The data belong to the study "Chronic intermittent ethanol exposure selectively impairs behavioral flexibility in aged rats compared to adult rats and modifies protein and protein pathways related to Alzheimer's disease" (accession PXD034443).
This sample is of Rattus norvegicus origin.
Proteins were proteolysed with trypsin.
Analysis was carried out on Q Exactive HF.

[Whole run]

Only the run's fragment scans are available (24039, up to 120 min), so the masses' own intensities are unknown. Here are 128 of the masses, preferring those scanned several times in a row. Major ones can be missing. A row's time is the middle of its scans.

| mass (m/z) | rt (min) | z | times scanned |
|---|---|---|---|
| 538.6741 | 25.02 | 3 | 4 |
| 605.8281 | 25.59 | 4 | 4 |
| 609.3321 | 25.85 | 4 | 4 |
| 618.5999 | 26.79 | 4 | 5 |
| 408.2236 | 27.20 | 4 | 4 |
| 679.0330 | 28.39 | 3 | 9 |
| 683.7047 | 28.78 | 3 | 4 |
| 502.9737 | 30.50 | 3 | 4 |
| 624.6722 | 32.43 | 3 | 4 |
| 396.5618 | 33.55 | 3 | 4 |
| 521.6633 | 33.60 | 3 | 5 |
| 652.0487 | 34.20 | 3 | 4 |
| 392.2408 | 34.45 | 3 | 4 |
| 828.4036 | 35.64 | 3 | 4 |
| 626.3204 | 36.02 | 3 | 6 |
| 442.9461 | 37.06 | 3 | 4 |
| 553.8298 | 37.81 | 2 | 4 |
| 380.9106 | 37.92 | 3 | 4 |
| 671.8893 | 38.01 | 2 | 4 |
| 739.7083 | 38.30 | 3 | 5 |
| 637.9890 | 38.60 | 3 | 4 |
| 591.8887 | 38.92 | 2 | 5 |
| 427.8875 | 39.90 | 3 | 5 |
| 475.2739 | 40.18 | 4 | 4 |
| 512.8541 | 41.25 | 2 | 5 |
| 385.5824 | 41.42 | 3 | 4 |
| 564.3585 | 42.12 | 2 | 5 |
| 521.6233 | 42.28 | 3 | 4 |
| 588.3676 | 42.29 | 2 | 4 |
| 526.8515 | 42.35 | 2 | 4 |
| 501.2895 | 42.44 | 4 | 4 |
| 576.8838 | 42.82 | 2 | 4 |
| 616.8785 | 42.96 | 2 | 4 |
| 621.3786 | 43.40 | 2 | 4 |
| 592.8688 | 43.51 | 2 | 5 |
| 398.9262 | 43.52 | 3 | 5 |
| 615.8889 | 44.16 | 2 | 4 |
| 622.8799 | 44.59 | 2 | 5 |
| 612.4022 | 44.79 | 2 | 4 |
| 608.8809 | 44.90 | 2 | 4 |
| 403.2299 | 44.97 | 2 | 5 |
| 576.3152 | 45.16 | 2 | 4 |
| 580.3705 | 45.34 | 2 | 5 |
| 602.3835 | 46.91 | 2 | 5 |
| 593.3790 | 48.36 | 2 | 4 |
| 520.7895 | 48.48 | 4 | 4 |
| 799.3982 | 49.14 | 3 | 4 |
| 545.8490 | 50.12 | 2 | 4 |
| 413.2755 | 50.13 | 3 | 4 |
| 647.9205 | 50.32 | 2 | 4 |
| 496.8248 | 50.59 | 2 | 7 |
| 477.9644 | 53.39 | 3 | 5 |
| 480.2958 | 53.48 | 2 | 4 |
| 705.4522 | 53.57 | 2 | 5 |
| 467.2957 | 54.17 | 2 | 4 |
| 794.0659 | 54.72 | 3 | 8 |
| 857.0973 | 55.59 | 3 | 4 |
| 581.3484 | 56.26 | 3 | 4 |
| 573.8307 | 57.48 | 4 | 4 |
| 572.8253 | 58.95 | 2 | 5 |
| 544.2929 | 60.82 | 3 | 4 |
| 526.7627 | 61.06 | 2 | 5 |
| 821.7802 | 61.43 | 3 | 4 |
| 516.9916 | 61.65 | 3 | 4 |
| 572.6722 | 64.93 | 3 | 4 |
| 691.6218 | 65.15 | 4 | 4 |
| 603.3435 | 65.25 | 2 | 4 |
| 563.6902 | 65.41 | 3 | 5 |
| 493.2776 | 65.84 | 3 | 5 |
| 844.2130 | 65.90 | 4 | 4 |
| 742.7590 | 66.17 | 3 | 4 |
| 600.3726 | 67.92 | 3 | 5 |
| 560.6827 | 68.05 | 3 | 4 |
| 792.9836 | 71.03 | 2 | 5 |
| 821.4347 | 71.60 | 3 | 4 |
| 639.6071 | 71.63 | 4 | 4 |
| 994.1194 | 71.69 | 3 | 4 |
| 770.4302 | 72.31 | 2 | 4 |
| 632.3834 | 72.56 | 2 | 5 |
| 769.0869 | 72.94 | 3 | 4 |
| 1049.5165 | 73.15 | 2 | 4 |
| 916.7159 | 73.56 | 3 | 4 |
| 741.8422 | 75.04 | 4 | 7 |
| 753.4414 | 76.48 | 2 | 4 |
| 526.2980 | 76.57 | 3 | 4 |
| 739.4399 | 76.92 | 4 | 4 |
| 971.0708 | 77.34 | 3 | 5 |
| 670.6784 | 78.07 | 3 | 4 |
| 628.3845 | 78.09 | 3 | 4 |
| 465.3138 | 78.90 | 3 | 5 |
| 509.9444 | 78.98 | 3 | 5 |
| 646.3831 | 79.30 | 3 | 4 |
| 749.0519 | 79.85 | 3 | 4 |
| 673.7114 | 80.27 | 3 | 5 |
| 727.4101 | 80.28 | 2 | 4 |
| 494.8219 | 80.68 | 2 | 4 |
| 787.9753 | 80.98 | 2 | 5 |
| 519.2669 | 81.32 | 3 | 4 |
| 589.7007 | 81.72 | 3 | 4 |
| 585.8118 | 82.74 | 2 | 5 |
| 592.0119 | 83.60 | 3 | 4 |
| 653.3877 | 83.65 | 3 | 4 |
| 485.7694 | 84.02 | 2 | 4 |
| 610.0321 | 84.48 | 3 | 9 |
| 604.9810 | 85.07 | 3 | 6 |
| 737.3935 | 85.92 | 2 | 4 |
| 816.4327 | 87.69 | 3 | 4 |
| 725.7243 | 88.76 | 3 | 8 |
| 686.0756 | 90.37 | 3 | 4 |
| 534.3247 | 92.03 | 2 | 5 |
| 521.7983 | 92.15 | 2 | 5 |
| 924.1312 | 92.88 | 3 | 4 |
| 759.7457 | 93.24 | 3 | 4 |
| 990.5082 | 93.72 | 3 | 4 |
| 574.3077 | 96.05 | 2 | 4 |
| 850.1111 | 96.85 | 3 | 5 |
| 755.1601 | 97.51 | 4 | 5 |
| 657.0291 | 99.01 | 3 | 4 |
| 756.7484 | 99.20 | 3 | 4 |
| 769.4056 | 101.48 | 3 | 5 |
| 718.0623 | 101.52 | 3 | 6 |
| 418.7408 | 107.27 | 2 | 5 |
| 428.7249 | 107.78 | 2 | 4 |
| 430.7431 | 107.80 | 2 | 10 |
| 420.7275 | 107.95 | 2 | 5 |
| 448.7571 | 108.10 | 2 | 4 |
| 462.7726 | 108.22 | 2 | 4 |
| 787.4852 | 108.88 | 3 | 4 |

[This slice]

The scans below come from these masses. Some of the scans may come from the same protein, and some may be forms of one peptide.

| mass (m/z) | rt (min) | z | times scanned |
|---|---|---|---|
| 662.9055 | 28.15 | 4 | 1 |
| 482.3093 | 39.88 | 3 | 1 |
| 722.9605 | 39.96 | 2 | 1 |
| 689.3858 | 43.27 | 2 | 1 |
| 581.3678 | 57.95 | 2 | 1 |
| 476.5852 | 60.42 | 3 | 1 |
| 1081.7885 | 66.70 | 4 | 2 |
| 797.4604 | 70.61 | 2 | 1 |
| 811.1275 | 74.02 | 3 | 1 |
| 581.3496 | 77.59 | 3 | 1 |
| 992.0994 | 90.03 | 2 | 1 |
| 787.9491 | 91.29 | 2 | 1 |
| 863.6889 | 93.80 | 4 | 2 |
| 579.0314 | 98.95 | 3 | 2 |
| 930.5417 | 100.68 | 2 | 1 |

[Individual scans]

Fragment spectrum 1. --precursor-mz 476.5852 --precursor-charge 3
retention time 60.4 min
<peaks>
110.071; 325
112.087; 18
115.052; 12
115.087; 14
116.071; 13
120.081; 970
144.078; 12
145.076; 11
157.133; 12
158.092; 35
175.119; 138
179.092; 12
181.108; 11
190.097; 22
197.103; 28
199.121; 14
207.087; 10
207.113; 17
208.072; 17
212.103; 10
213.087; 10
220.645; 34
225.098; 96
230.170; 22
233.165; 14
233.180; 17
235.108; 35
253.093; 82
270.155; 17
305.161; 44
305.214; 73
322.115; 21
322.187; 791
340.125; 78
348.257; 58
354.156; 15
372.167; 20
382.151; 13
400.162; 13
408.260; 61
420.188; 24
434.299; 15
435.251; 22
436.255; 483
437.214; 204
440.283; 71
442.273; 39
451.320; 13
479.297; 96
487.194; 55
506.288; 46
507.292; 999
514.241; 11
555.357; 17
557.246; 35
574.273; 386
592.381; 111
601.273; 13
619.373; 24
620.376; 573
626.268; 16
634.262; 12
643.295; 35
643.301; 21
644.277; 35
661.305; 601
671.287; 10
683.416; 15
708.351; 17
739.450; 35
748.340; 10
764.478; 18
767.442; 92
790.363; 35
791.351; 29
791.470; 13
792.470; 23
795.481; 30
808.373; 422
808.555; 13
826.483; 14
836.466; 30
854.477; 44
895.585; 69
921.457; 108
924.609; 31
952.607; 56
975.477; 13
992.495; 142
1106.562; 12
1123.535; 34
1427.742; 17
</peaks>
Fragment matches: imm(H) at 110.071 | imm(R-NH3) at 112.087 | imm(F) at 120.081 | y1-NH3 at 158.092 | y1 at 175.119 | int(SH-CO) at 197.103 | int(SH-H2O) at 207.087 | int(FS-CO) at 207.113 | int(SH) at 225.098 | int(FS) at 235.108 | int(HD) at 253.093 | y2-NH3 at 305.161 | cleaved tag at 305.214 | int(SHD-H2O) at 322.115 | y2 at 322.187 | int(SHD) at 340.125 | int(FSH-H2O) at 354.156 | int(FSH) at 372.167 | int(HDF) at 400.162 | a1 at 408.260 | y3-NH3 at 420.188 | b1 at 436.255 | y3 at 437.214 | a2 at 479.297 | int(FSHD) at 487.194 | b2 at 507.292 | y4-NH3 at 557.246 | y4 at 574.273 | a3 at 592.381 | b3 at 620.376 | y5-H2O at 643.295 | y5-NH3 at 644.277 | y5 at 661.305 | a4 at 739.450 | b4 at 767.442 | y6-H2O at 790.363 | y6-NH3 at 791.351 | y6 at 808.373 | a5 at 826.483 | b5-H2O at 836.466 | b5 at 854.477 | y7 at 921.457 | y8-NH3 at 975.477 | y8 at 992.495 | b7 at 1106.562 | precursor at 1427.742
Hits:
- [+304.2071]-MALFSHDFR [99%]
Source protein: Integrin beta (Itgb8, A0ABK0L719)

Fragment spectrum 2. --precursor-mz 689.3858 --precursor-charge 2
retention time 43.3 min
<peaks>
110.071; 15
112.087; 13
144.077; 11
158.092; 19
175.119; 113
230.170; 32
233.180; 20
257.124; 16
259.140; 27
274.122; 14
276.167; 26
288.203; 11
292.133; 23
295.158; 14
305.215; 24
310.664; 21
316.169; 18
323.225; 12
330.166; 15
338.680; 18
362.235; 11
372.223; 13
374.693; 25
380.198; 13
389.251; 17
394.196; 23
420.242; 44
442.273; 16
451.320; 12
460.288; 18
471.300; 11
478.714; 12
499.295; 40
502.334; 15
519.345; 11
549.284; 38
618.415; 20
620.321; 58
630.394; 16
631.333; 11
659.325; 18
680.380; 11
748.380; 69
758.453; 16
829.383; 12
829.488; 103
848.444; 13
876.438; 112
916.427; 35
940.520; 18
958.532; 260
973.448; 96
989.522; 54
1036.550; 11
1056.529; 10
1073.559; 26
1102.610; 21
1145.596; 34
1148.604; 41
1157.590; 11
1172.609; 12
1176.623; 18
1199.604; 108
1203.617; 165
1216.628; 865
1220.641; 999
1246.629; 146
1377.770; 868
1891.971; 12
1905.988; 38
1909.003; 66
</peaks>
Fragment matches: imm(R-NH3) at 112.087 | y1-NH3 at 158.092 | y1 at 175.119 | y2-NH3 at 259.140 | y2 at 276.167 | cleaved tag at 305.215 | y3-NH3 at 372.223 | y3 at 389.251 | b1 at 420.242 | y4 at 502.334 | b2 at 549.284 | b3 at 620.321 | y5 at 630.394 | precursor-H2O²⁺ at 680.380 | b4 at 748.380 | y6 at 758.453 | y7 at 829.488 | a5 at 848.444 | b5 at 876.438 | y8-H2O at 940.520 | y8 at 958.532 | b6 at 989.522 | b7 at 1102.610 | precursor at 1377.770
Hits:
- [+304.2071]-DEAQQLITR [99%]
Source protein: Growth factor receptor-bound protein 14 (Grb14, O88900)

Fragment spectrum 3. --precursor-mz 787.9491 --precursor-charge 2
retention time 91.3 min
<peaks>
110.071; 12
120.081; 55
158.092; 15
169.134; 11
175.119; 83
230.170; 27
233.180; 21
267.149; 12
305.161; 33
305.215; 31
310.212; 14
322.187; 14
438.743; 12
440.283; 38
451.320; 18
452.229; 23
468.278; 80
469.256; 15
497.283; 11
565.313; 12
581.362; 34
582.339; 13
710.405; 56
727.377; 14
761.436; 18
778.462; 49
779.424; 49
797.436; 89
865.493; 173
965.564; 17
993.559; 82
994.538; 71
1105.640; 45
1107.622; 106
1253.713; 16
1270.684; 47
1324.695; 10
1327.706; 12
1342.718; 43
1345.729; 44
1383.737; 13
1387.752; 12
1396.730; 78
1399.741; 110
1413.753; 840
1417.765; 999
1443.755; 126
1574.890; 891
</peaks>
Fragment matches: imm(F) at 120.081 | y1-NH3 at 158.092 | y1 at 175.119 | y2-NH3 at 305.161 | cleaved tag at 305.215 | int(PVL) at 310.212 | y2 at 322.187 | a1 at 440.283 | y3-NH3 at 452.229 | b1 at 468.278 | y3 at 469.256 | y4-NH3 at 565.313 | b2 at 581.362 | y4 at 582.339 | b3 at 710.405 | y6-NH3 at 761.436 | y6 at 778.462 | b4 at 797.436 | y7 at 865.493 | a6 at 965.564 | b6 at 993.559 | y8 at 994.538 | y9 at 1107.622 | b8 at 1253.713 | precursor at 1574.890
Hits:
- [+304.2071]-YIESPVLFFR [99%]
Source protein: Tubulin tyrosine ligase like 12 (Ttll12, D4A1Q9)

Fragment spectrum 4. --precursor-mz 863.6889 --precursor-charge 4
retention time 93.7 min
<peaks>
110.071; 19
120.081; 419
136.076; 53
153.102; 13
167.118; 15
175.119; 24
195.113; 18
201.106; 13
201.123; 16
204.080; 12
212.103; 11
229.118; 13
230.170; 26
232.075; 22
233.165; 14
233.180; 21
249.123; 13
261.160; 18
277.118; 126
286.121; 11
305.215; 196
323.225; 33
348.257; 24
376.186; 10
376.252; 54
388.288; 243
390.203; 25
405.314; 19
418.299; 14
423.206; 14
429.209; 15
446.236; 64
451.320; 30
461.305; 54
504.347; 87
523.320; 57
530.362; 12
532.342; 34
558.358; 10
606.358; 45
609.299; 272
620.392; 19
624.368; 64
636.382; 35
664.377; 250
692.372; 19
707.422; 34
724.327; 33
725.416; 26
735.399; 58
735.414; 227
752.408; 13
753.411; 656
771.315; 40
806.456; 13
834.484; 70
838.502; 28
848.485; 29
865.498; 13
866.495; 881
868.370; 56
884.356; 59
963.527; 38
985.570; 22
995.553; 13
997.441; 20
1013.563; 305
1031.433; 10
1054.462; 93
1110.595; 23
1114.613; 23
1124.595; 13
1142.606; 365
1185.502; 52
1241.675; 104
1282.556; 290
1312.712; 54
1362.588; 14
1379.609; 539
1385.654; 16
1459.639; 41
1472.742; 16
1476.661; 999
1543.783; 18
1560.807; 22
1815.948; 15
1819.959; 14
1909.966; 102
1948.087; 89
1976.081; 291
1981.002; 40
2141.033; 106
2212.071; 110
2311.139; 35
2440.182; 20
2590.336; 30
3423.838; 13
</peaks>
Fragment matches: imm(F) at 120.081 | imm(Y) at 136.076 | int(PP-CO) at 167.118 | y1 at 175.119 | int(PP) at 195.113 | int(EV-CO) at 201.123 | int(AC[+57.0215]-CO) at 204.080 | int(EV) at 229.118 | int(AC[+57.0215]) at 232.075 | int(LF-CO) at 233.165 | int(FT) at 249.123 | int(LF) at 261.160 | int(FE) at 277.118 | int(PMG) at 286.121 | cleaved tag at 305.215 | a1 at 348.257 | int(FEV) at 376.186 | b1 at 376.252 | int(ELF) at 390.203 | int(PPPM) at 423.206 | y4-NH3 at 429.209 | y4 at 446.236 | int(AK[+304.2071]) at 504.347 | b2 at 523.320 | int(K[+304.2071]P) at 530.362 | b3-H2O at 606.358 | y5 at 609.299 | b3 at 624.368 | int(C[+57.0215]AK[+304.2071]) at 664.377 | y6 at 724.327 | a4 at 725.416 | b4-H2O at 735.399 | int(AC[+57.0215]AK[+304.2071]) at 735.414 | b4 at 753.411 | a5 at 838.502 | b5-H2O at 848.485 | b5 at 866.495 | y7 at 884.356 | a6 at 985.570 | b6-H2O at 995.553 | y8 at 997.441 | b6 at 1013.563 | y9 at 1054.462 | a7 at 1114.613 | b7-H2O at 1124.595 | b7 at 1142.606 | y10 at 1185.502 | b8 at 1241.675 | y11 at 1282.556 | b9 at 1312.712 | y12-NH3 at 1362.588 | y12 at 1379.609 | y13-NH3 at 1459.639 | b10 at 1472.742 | y13 at 1476.661 | b11 at 1543.783 | a12 at 1948.087 | b12 at 1976.081
Hits:
- [+304.2071]-AFTELFEVAC[+57.0215]AK[+304.2071]PPPMGLC[+57.0215]DYPSSR [99%]
Source protein: Tubulin tyrosine ligase like 12 (Ttll12, D4A1Q9)

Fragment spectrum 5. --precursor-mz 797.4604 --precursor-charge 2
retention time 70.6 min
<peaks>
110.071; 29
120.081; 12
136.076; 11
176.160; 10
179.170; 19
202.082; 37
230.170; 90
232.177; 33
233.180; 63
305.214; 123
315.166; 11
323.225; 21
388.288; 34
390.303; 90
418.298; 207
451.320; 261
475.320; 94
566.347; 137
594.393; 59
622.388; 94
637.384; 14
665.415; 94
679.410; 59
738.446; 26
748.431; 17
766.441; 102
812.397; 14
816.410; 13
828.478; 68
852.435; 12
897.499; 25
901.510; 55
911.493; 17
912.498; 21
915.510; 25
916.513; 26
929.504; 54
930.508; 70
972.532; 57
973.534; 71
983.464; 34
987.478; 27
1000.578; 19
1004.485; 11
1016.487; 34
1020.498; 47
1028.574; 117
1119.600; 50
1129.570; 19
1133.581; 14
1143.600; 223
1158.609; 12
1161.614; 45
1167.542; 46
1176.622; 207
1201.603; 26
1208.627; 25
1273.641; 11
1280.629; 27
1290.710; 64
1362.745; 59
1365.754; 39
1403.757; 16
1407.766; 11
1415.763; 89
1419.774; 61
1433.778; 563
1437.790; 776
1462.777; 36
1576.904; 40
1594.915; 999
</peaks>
Fragment matches: imm(F) at 120.081 | imm(Y) at 136.076 | cleaved tag at 305.214 | a1 at 390.303 | b1 at 418.298 | y1 at 451.320 | b2 at 475.320 | y2 at 566.347 | a3 at 594.393 | b3 at 622.388 | y3 at 665.415 | b4 at 679.410 | a5 at 738.446 | b5-H2O at 748.431 | b5 at 766.441 | y4 at 828.478 | y5-H2O at 897.499 | a6 at 901.510 | b6-H2O at 911.493 | y5 at 915.510 | y5 iso1 at 916.513 | b6 at 929.504 | y6 at 972.532 | a7 at 1000.578 | b7 at 1028.574 | y7 at 1119.600 | b8 at 1143.600 | y8-H2O at 1158.609 | y8 at 1176.622
Hits:
- [+304.2071]-LGFGSYVDK[+304.2071] [99%]
Source protein: Integrin beta (Itgb8, A0ABK0L719)

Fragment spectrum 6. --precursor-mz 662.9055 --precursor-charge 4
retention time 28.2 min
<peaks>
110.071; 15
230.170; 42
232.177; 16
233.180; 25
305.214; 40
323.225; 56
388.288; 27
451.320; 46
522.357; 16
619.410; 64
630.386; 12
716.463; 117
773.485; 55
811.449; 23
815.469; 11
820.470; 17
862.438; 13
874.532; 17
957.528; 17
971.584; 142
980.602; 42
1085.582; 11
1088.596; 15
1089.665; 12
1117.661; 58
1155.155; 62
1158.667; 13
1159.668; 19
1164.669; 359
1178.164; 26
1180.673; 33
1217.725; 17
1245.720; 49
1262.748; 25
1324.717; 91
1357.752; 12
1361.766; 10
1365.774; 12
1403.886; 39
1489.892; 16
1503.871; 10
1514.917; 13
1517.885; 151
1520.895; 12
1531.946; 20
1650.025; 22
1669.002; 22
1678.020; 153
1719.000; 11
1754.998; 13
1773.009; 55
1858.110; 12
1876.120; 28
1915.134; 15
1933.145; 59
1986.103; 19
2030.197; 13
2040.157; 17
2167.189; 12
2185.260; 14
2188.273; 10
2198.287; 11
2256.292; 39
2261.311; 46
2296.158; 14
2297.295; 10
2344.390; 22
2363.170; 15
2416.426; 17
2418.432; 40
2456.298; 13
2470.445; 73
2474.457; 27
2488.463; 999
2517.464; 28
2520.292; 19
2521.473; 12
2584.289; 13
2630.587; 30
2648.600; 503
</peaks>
Fragment matches: imm(H) at 110.071 | cleaved tag at 305.214 | y1 at 451.320 | y2 at 522.357 | y3 at 619.410 | y4 at 716.463 | y5 at 773.485 | y6 at 874.532 | y7 at 971.584 | b3 at 980.602 | a4 at 1089.665 | b4 at 1117.661 | a5 at 1217.725 | b5 at 1245.720 | y8 at 1403.886 | y9-NH3 at 1514.917 | y9 at 1531.946 | a6 at 1650.025 | y10 at 1669.002 | b6 at 1678.020 | b8-H2O at 1858.110 | b8 at 1876.120 | b9-H2O at 1915.134 | b9 at 1933.145 | b10 at 2030.197 | b12 at 2198.287 | precursor at 2648.600
Hits:
- [+304.2071]-NK[+304.2071]EHQK[+304.2071]PTGPPAK[+304.2071] [99%]
Source protein: Allograft inflammatory factor 1 (Aif1, P55009)

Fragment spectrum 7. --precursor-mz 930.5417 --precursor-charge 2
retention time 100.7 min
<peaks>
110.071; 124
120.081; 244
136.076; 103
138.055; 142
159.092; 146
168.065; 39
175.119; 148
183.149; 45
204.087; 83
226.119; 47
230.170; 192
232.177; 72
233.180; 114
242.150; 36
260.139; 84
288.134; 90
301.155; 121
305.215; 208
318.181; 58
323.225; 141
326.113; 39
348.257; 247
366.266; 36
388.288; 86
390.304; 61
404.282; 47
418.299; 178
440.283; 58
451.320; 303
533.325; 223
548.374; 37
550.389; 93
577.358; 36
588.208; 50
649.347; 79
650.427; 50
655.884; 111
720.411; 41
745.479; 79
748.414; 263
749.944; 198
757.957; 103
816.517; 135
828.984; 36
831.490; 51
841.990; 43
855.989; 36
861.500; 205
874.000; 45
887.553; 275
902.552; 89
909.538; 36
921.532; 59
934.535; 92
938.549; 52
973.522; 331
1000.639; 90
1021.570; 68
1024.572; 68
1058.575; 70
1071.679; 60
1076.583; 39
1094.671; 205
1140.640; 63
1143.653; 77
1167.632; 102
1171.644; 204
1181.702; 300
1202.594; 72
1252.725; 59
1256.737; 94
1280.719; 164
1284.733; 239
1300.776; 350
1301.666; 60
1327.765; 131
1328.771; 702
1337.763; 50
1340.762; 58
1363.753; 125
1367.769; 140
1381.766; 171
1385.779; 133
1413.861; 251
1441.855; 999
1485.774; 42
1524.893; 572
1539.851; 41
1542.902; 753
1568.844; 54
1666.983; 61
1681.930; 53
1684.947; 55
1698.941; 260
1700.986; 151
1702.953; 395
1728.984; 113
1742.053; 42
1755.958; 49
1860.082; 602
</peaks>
Fragment matches: imm(F) at 120.081 | imm(W) at 159.092 | cleaved tag at 305.215 | y2 at 318.181 | a1 at 390.304 | b1 at 418.299 | b2 at 533.325 | b6-H2O²⁺ at 655.884 | b9-H2O²⁺ at 855.989 | precursor-H2O²⁺ at 921.532 | b4 at 1094.671 | b5 at 1181.702 | a6 at 1300.776 | y8 at 1327.765 | b6 at 1328.771 | a7 at 1413.861 | b7 at 1441.855 | b8-H2O at 1524.893 | b8 at 1542.902 | a9 at 1700.986 | b9 at 1728.984 | precursor at 1860.082
Hits:
- [+304.2071]-LDK[+304.2071]ESFLTWL [99%]
Source protein: Transcriptional coactivator YAP1 (Yap1, Q2EJA0)

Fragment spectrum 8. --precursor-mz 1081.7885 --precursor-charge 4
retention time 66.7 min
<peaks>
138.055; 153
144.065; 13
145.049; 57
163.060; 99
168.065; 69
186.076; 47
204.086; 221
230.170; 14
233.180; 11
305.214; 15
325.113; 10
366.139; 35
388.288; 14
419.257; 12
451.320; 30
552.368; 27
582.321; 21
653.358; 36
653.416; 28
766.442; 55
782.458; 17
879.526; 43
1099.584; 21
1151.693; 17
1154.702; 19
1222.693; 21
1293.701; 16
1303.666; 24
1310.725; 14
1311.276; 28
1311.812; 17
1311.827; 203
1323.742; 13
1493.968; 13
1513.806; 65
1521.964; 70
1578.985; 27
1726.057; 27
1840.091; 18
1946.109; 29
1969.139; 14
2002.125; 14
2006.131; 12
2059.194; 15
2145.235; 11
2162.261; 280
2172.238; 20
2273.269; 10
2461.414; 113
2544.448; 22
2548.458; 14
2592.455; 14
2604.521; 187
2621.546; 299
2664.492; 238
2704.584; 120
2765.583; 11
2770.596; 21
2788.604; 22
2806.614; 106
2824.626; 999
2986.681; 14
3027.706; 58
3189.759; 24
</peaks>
Fragment matches: HexNAc fragment oxonium at 138.055 | HexNAc fragment oxonium at 144.065 | HexNAc-2H2O oxonium at 168.065 | HexNAc-H2O oxonium at 186.076 | HexNAc oxonium at 204.086 | cleaved tag at 305.214 | HexHexNAc oxonium at 366.139 | b1 at 419.257 | y1 at 451.320 | y2 at 552.368 | b2 at 582.321 | b3 at 653.358 | y3 at 653.416 | b4 at 766.442 | y4 at 782.458 | b5 at 879.526 | y9-NH3 at 1293.701 | y9 at 1310.725 | Y0²⁺ at 1311.276 | b6 at 1311.827 | a8 at 1493.968 | b8 at 1521.964 | b9 at 1578.985 | b10 at 1726.057 | b11 at 1840.091 | b12 at 1969.139 | Y0 at 2621.546 | Y1 at 2824.626 | Y2 at 3027.706 | Y3 at 3189.759
Hits:
- [+304.2071]-NYAIIK[+304.2071]PIGFN[+1702.5813]ETTK[+304.2071] [90%]
Source protein: Integrin beta (Itgb8, A0ABK0L719)

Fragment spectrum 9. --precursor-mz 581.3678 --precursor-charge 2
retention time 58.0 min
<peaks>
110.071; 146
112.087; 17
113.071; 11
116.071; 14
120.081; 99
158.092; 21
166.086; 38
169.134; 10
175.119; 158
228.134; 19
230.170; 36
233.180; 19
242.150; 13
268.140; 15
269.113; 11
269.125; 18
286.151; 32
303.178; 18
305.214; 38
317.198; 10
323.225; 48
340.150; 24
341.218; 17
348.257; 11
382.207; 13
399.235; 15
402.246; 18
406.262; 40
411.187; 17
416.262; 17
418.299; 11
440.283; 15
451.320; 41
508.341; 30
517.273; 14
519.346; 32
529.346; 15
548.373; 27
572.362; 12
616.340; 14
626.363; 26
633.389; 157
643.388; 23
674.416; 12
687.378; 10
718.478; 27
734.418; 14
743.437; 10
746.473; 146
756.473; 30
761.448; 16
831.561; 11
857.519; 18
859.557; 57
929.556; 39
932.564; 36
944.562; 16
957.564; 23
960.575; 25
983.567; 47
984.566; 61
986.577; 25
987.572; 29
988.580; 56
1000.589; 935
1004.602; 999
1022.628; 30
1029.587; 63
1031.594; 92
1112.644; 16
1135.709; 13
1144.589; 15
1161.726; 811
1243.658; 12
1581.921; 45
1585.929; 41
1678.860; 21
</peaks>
Fragment matches: imm(R-NH3) at 112.087 | y1-NH3 at 158.092 | y1 at 175.119 | y2-NH3 at 286.151 | y2 at 303.178 | cleaved tag at 305.214 | y3-NH3 at 399.235 | b1 at 406.262 | y3 at 416.262 | b2 at 519.346 | y4 at 529.346 | precursor-H2O²⁺ at 572.362 | y5-NH3 at 626.363 | b3 at 633.389 | y5 at 643.388 | a4 at 718.478 | b4 at 746.473 | y6 at 756.473 | a5 at 831.561 | b5 at 859.557 | precursor at 1161.726
Hits:
- [+304.2071]-TINLLQR [99%]
Source protein: Dpy-19 like C-mannosyltransferase 3 (Dpy19l3, D4A9G5)

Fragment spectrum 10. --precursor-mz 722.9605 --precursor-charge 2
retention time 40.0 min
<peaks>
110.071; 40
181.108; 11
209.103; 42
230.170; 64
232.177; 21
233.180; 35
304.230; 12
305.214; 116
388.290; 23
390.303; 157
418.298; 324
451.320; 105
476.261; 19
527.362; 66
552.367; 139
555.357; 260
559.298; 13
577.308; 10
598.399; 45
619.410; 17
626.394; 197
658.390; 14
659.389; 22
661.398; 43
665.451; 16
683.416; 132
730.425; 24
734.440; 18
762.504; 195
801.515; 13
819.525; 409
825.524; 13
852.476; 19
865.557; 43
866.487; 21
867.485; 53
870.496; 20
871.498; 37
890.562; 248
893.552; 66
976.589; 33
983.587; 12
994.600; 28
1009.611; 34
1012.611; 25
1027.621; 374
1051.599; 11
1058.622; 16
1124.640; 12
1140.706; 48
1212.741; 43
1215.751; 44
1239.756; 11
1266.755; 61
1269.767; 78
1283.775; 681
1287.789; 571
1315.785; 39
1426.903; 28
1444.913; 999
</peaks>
Fragment matches: imm(H) at 110.071 | int(HA-CO) at 181.108 | int(HA) at 209.103 | cleaved tag at 305.214 | a1 at 390.303 | b1 at 418.298 | y1 at 451.320 | a2 at 527.362 | y2 at 552.367 | b2 at 555.357 | a3 at 598.399 | b3 at 626.394 | y3 at 665.451 | b4 at 683.416 | y4 at 762.504 | y5-H2O at 801.515 | y5 at 819.525 | a6 at 865.557 | y6 at 890.562 | b6 at 893.552 | b7-H2O at 976.589 | b7 at 994.600 | y7-H2O at 1009.611 | y7 at 1027.621 | precursor at 1444.913
Hits:
- [+304.2071]-IHAGPITK[+304.2071] [99%]
Source protein: 26S proteasome regulatory subunit 10B (Psmc6, A6KDZ6)

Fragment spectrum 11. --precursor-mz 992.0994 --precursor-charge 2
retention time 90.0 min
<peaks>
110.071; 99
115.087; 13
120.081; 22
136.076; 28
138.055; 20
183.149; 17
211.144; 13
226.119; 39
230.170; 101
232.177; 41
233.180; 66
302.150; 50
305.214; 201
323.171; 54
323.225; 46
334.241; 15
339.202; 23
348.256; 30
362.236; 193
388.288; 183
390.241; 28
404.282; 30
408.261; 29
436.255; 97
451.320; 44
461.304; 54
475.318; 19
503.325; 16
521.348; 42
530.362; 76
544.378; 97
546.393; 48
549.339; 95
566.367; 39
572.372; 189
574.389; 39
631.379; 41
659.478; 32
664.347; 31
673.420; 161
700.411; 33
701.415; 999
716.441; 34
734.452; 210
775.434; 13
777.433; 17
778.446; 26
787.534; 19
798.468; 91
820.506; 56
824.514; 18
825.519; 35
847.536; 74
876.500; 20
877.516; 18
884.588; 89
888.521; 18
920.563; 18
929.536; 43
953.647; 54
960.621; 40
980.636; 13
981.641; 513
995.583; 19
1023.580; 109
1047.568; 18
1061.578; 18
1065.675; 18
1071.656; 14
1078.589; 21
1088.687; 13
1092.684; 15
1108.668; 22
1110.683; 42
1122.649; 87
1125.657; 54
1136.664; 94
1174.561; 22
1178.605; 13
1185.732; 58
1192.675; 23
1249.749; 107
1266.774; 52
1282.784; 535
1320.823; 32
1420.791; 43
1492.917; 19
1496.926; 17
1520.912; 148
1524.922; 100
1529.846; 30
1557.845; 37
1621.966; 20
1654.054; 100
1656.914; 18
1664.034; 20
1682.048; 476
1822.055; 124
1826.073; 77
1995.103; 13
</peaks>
Fragment matches: int(PL-CO) at 183.149 | int(PL) at 211.144 | int(PQ) at 226.119 | y2 at 302.150 | cleaved tag at 305.214 | int(PPQ) at 323.171 | a1 at 334.241 | int(PQI) at 339.202 | b1 at 362.236 | int(PPQI) at 436.255 | int(K[+304.2071]P) at 530.362 | a3 at 544.378 | int(IK[+304.2071]) at 546.393 | int(PPQII) at 549.339 | b3 at 572.372 | int(IIK[+304.2071]) at 659.478 | a4 at 673.420 | b4 at 701.415 | y3-H2O at 716.441 | y3 at 734.452 | int(QIIK[+304.2071]) at 787.534 | b5 at 798.468 | y4 at 847.536 | b6-H2O at 877.516 | int(PQIIK[+304.2071]) at 884.588 | y5 at 960.621 | int(PPQIIK[+304.2071]) at 981.641 | a7 at 995.583 | b7 at 1023.580 | y6-NH3 at 1071.656 | y6 at 1088.687 | a8 at 1108.668 | b8 at 1136.664 | y7 at 1185.732 | b9 at 1249.749 | y8 at 1282.784 | y10 at 1524.922 | y11 at 1621.966 | a10 at 1654.054 | b10-H2O at 1664.034 | b10 at 1682.048
Hits:
- [+304.2071]-GPLEPPQIIK[+304.2071]PW [99%]
Source protein: Rho guanine nucleotide exchange factor 6 (Arhgef6, Q5XXR3)

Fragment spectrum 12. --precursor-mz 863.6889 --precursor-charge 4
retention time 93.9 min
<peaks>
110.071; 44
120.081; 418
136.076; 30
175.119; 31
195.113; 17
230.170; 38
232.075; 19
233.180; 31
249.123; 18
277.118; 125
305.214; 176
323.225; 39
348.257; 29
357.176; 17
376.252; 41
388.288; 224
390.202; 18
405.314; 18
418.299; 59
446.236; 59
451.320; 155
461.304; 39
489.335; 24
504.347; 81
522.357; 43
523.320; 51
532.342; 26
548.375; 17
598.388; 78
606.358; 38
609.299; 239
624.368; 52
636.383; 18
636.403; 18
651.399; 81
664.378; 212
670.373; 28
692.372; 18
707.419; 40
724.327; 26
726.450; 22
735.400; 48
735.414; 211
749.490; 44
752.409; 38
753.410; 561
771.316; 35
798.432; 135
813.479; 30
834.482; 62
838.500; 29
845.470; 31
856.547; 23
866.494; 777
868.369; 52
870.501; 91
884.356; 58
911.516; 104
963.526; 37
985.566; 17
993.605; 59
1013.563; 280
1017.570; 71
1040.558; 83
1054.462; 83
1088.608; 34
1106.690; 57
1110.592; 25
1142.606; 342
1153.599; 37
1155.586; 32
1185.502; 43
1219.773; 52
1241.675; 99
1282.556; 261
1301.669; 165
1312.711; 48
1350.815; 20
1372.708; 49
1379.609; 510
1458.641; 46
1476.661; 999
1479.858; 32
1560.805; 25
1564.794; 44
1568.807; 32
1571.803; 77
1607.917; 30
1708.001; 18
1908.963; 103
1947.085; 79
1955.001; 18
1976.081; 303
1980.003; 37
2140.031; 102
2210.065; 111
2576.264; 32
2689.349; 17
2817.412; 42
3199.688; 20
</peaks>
The same precursor as scan 4 and at about the same time. Recurring here: scan 4's y5, y6, y7, y9, y10, y11, y12 and y13.
Fragment matches: imm(F) at 120.081 | imm(Y) at 136.076 | y1 at 175.119 | int(PP) at 195.113 | int(AC[+57.0215]) at 232.075 | int(FT) at 249.123 | int(FE) at 277.118 | cleaved tag at 305.214 | a1 at 348.257 | b1 at 376.252 | int(ELF) at 390.202 | y4 at 446.236 | int(AK[+304.2071]) at 504.347 | b2 at 523.320 | b3-H2O at 606.358 | y5 at 609.299 | b3 at 624.368 | int(C[+57.0215]AK[+304.2071]) at 664.378 | y6 at 724.327 | b4-H2O at 735.400 | int(AC[+57.0215]AK[+304.2071]) at 735.414 | b4 at 753.410 | a5 at 838.500 | b5 at 866.494 | y7 at 884.356 | a6 at 985.566 | b6 at 1013.563 | y9 at 1054.462 | b7 at 1142.606 | y10 at 1185.502 | b8 at 1241.675 | y11 at 1282.556 | b9 at 1312.711 | y12 at 1379.609 | y13-H2O at 1458.641 | y13 at 1476.661 | y14 at 1908.963 | b12 at 1976.081 | y15 at 1980.003 | y16 at 2140.031
Hits:
- [+304.2071]-AFTELFEVAC[+57.0215]AK[+304.2071]PPPMGLC[+57.0215]DYPSSR [99%]
Source protein: Tubulin tyrosine ligase like 12 (Ttll12, D4A1Q9)

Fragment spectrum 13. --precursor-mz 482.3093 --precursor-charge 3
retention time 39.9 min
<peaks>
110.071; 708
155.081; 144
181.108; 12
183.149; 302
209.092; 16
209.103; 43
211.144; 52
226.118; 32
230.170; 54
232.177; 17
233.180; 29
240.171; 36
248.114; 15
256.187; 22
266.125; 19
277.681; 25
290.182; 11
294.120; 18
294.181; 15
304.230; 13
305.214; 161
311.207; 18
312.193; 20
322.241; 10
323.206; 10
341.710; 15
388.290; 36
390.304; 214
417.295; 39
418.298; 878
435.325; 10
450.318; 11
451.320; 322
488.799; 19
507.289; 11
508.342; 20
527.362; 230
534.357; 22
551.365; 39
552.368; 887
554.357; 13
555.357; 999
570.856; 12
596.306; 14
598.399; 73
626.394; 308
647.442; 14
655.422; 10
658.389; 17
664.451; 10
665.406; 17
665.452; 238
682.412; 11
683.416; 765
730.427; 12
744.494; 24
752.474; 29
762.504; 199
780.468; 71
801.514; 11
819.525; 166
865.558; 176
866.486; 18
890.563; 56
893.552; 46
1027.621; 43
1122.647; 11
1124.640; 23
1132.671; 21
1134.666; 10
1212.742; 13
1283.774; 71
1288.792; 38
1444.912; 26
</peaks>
Same neutral mass as scan 10, in a different charge state and at about the same time. The peaks in common include scan 10's b6, y1, y2, y3, y4, y5, y6 and y7.
Fragment matches: imm(H) at 110.071 | int(GP) at 155.081 | int(HA-CO) at 181.108 | int(PI-CO) at 183.149 | int(HA) at 209.103 | int(PI) at 211.144 | int(AGP) at 226.118 | int(HAG) at 266.125 | int(PIT-H2O) at 294.181 | cleaved tag at 305.214 | int(PIT) at 312.193 | a1 at 390.304 | b1 at 418.298 | y1 at 451.320 | b7-H2O²⁺ at 488.799 | a2 at 527.362 | y2-H2O at 534.357 | y2 at 552.368 | b2 at 555.357 | a3 at 598.399 | b3 at 626.394 | y3-H2O at 647.442 | a4 at 655.422 | b4-H2O at 665.406 | y3 at 665.452 | b4 at 683.416 | y4-H2O at 744.494 | a5 at 752.474 | y4 at 762.504 | b5 at 780.468 | y5-H2O at 801.514 | y5 at 819.525 | a6 at 865.558 | y6 at 890.563 | b6 at 893.552 | y7 at 1027.621 | precursor at 1444.912
Hits:
- [+304.2071]-IHAGPITK[+304.2071] [99%]
Source protein: 26S proteasome regulatory subunit 10B (Psmc6, A6KDZ6)

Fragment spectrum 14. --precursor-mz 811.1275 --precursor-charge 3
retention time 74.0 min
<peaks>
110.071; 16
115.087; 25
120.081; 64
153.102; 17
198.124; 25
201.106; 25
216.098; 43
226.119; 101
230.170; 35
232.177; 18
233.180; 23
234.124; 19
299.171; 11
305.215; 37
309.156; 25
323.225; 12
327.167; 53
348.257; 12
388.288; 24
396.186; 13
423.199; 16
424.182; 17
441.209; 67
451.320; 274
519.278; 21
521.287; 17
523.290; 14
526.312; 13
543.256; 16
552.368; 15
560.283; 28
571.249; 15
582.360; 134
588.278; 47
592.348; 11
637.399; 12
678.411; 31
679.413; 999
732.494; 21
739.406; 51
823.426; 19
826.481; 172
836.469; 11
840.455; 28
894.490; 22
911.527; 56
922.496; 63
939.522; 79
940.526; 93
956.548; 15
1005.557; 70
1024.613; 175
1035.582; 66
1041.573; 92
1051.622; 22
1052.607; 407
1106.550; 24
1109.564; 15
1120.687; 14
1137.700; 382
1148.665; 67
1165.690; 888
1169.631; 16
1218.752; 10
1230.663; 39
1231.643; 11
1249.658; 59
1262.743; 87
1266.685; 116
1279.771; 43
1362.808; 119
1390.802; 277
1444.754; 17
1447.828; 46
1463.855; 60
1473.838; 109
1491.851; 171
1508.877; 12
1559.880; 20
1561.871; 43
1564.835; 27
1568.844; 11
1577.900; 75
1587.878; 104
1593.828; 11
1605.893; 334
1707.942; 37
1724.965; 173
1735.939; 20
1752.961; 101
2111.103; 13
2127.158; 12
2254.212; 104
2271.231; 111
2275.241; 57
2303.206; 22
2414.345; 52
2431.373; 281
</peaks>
Fragment matches: imm(F) at 120.081 | int(PQ-CO) at 198.124 | int(TN) at 216.098 | int(PQ) at 226.119 | cleaved tag at 305.215 | int(PQT-H2O) at 309.156 | int(PQT) at 327.167 | int(PQTN) at 441.209 | y1 at 451.320 | y6²⁺ at 521.287 | y2 at 582.360 | int(PQTNF) at 588.278 | y3 at 679.413 | b3 at 739.406 | b4-NH3 at 823.426 | y4 at 826.481 | b4 at 840.455 | a5 at 911.527 | b5-NH3 at 922.496 | b5 at 939.522 | y5 at 940.526 | a6 at 1024.613 | b6-NH3 at 1035.582 | y6 at 1041.573 | b6 at 1052.607 | a7 at 1137.700 | b7-NH3 at 1148.665 | b7 at 1165.690 | y7 at 1169.631 | y8-NH3 at 1249.658 | b8 at 1262.743 | y8 at 1266.685 | a9 at 1362.808 | b9 at 1390.802 | a10 at 1463.855 | b10-H2O at 1473.838 | b10 at 1491.851 | a11 at 1577.900 | b11-H2O at 1587.878 | b11 at 1605.893 | a12 at 1724.965 | b12-NH3 at 1735.939 | b12 at 1752.961 | precursor at 2431.373
Hits:
- [+304.2071]-YRDTVLLPQTNFPMK[+304.2071] [99%]
Source protein: Isoleucine--tRNA ligase, mitochondrial (Iars2, A0A0G2K261)

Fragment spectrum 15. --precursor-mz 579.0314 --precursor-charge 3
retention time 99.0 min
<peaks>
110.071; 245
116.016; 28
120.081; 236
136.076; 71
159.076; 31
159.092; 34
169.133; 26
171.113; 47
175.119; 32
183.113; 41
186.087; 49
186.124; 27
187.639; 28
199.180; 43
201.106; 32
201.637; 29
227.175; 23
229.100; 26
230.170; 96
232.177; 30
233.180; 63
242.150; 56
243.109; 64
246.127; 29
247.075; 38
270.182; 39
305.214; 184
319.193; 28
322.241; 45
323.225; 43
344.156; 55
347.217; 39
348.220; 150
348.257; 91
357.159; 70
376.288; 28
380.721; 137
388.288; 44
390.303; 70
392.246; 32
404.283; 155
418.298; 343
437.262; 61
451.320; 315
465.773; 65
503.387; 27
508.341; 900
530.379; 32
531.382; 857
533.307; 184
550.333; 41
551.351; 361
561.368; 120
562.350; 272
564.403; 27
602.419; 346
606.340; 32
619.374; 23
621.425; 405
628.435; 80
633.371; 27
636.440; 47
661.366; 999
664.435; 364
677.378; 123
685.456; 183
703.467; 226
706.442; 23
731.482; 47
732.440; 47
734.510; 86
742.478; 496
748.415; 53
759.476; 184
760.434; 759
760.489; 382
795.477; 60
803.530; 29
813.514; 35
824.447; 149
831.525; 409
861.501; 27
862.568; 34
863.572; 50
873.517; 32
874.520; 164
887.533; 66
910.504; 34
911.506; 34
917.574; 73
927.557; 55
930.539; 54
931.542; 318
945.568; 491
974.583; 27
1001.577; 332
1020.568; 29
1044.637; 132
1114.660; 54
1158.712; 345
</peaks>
Fragment matches: int(IGA) at 242.150 | int(VIG) at 270.182 | cleaved tag at 305.214 | y1 at 451.320 | y2 at 508.341 | b2 at 533.307 | y3 at 621.425 | a3 at 633.371 | b3 at 661.366 | a4 at 732.440 | y4 at 734.510 | b4 at 760.434 | y6 at 862.568 | b5 at 873.517 | b6 at 930.539 | b7 at 1001.577 | b8 at 1114.660
Hits:
- [+304.2071]-PMQVIGALIGK[+304.2071] [99%]
Source protein: COP9 signalosome complex subunit 6 (Cops6, A0ABK0LM17)

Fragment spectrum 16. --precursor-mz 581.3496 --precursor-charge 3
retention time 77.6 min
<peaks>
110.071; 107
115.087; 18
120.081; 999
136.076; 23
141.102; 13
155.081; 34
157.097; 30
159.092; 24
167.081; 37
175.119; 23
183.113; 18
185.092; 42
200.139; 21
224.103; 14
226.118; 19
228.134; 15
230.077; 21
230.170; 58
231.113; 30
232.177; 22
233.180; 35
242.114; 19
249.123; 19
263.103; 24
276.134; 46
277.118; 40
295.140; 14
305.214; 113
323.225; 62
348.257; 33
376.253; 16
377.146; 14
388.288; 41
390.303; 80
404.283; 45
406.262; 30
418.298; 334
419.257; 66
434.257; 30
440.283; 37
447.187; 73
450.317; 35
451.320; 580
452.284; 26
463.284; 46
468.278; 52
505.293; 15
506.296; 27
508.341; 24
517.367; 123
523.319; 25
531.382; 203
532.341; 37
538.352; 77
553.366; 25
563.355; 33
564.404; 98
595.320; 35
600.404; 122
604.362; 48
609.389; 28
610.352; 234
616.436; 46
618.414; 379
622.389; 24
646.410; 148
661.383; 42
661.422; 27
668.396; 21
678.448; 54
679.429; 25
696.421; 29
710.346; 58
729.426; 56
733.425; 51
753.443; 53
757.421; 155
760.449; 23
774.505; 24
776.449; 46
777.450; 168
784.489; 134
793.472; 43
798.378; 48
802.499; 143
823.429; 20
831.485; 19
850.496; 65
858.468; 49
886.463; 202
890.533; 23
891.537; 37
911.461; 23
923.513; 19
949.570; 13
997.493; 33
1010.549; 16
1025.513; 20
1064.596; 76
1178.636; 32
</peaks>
Fragment matches: imm(F) at 120.081 | int(SP-CO) at 157.097 | int(SP-H2O) at 167.081 | int(SP) at 185.092 | int(NI-CO) at 200.139 | int(NI) at 228.134 | int(DN) at 230.077 | int(FD) at 263.103 | cleaved tag at 305.214 | int(FDN) at 377.146 | a1 at 390.303 | b1 at 418.298 | int(PSFD) at 447.187 | y1 at 451.320 | b2 at 531.382 | y2 at 564.404 | b3-H2O at 600.404 | b3 at 618.414 | y3-NH3 at 661.422 | y3 at 678.448 | a5 at 774.505 | y4-NH3 at 776.449 | b5-H2O at 784.489 | y4 at 793.472 | b5 at 802.499 | y5-NH3 at 923.513 | b6 at 949.570 | y6-NH3 at 1010.549 | b7 at 1064.596 | b8 at 1178.636
Hits:
- [+304.2071]-IISPSFDNIK[+304.2071] [99%]
Source protein: Polypeptide N-acetylgalactosaminyltransferase (Galnt18, A0A8J8XFR5)

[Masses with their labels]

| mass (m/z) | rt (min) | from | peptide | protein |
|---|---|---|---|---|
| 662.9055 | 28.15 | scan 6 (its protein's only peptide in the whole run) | [+304.2071]-NK[+304.2071]EHQK[+304.2071]PTGPPAK[+304.2071] | Aif1 (rests on one peptide) |
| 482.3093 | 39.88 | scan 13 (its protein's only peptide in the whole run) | [+304.2071]-IHAGPITK[+304.2071] | Psmc6 (rests on one peptide) |
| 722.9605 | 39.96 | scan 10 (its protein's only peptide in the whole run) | [+304.2071]-IHAGPITK[+304.2071] | Psmc6 (rests on one peptide) |
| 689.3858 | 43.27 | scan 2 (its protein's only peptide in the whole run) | [+304.2071]-DEAQQLITR | Grb14 (rests on one peptide) |
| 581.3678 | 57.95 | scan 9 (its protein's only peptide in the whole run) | [+304.2071]-TINLLQR | Dpy19l3 (rests on one peptide) |
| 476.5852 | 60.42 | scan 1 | [+304.2071]-MALFSHDFR | Itgb8 |
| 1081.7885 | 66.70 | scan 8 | [+304.2071]-NYAIIK[+304.2071]PIGFN[+1702.5813]ETTK[+304.2071] | Itgb8 |
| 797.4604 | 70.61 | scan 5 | [+304.2071]-LGFGSYVDK[+304.2071] | Itgb8 |
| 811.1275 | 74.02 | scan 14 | [+304.2071]-YRDTVLLPQTNFPMK[+304.2071] | Iars2 |
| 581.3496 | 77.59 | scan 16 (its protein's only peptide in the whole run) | [+304.2071]-IISPSFDNIK[+304.2071] | Galnt18 (rests on one peptide) |
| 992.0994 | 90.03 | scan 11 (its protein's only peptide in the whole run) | [+304.2071]-GPLEPPQIIK[+304.2071]PW | Arhgef6 (rests on one peptide) |
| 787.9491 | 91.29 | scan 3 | [+304.2071]-YIESPVLFFR | Ttll12 |
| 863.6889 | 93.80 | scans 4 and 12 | [+304.2071]-AFTELFEVAC[+57.0215]AK[+304.2071]PPPMGLC[+57.0215]DYPSSR | Ttll12 |
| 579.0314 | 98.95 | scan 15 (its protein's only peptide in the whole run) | [+304.2071]-PMQVIGALIGK[+304.2071] | Cops6 (rests on one peptide) |
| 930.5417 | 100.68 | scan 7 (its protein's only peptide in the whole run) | [+304.2071]-LDK[+304.2071]ESFLTWL | Yap1 (rests on one peptide) |

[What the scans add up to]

- Scans 1, 5 and 8: 3 peptides of Integrin beta (Itgb8, A0ABK0L719). These scans cover residues 177-194 and 446-460 of its 825 residues.
- Scans 3, 4 and 12: 2 peptides of Tubulin tyrosine ligase like 12 (Ttll12, D4A1Q9). These scans cover residues 496-505 and 598-622 of its 688 residues.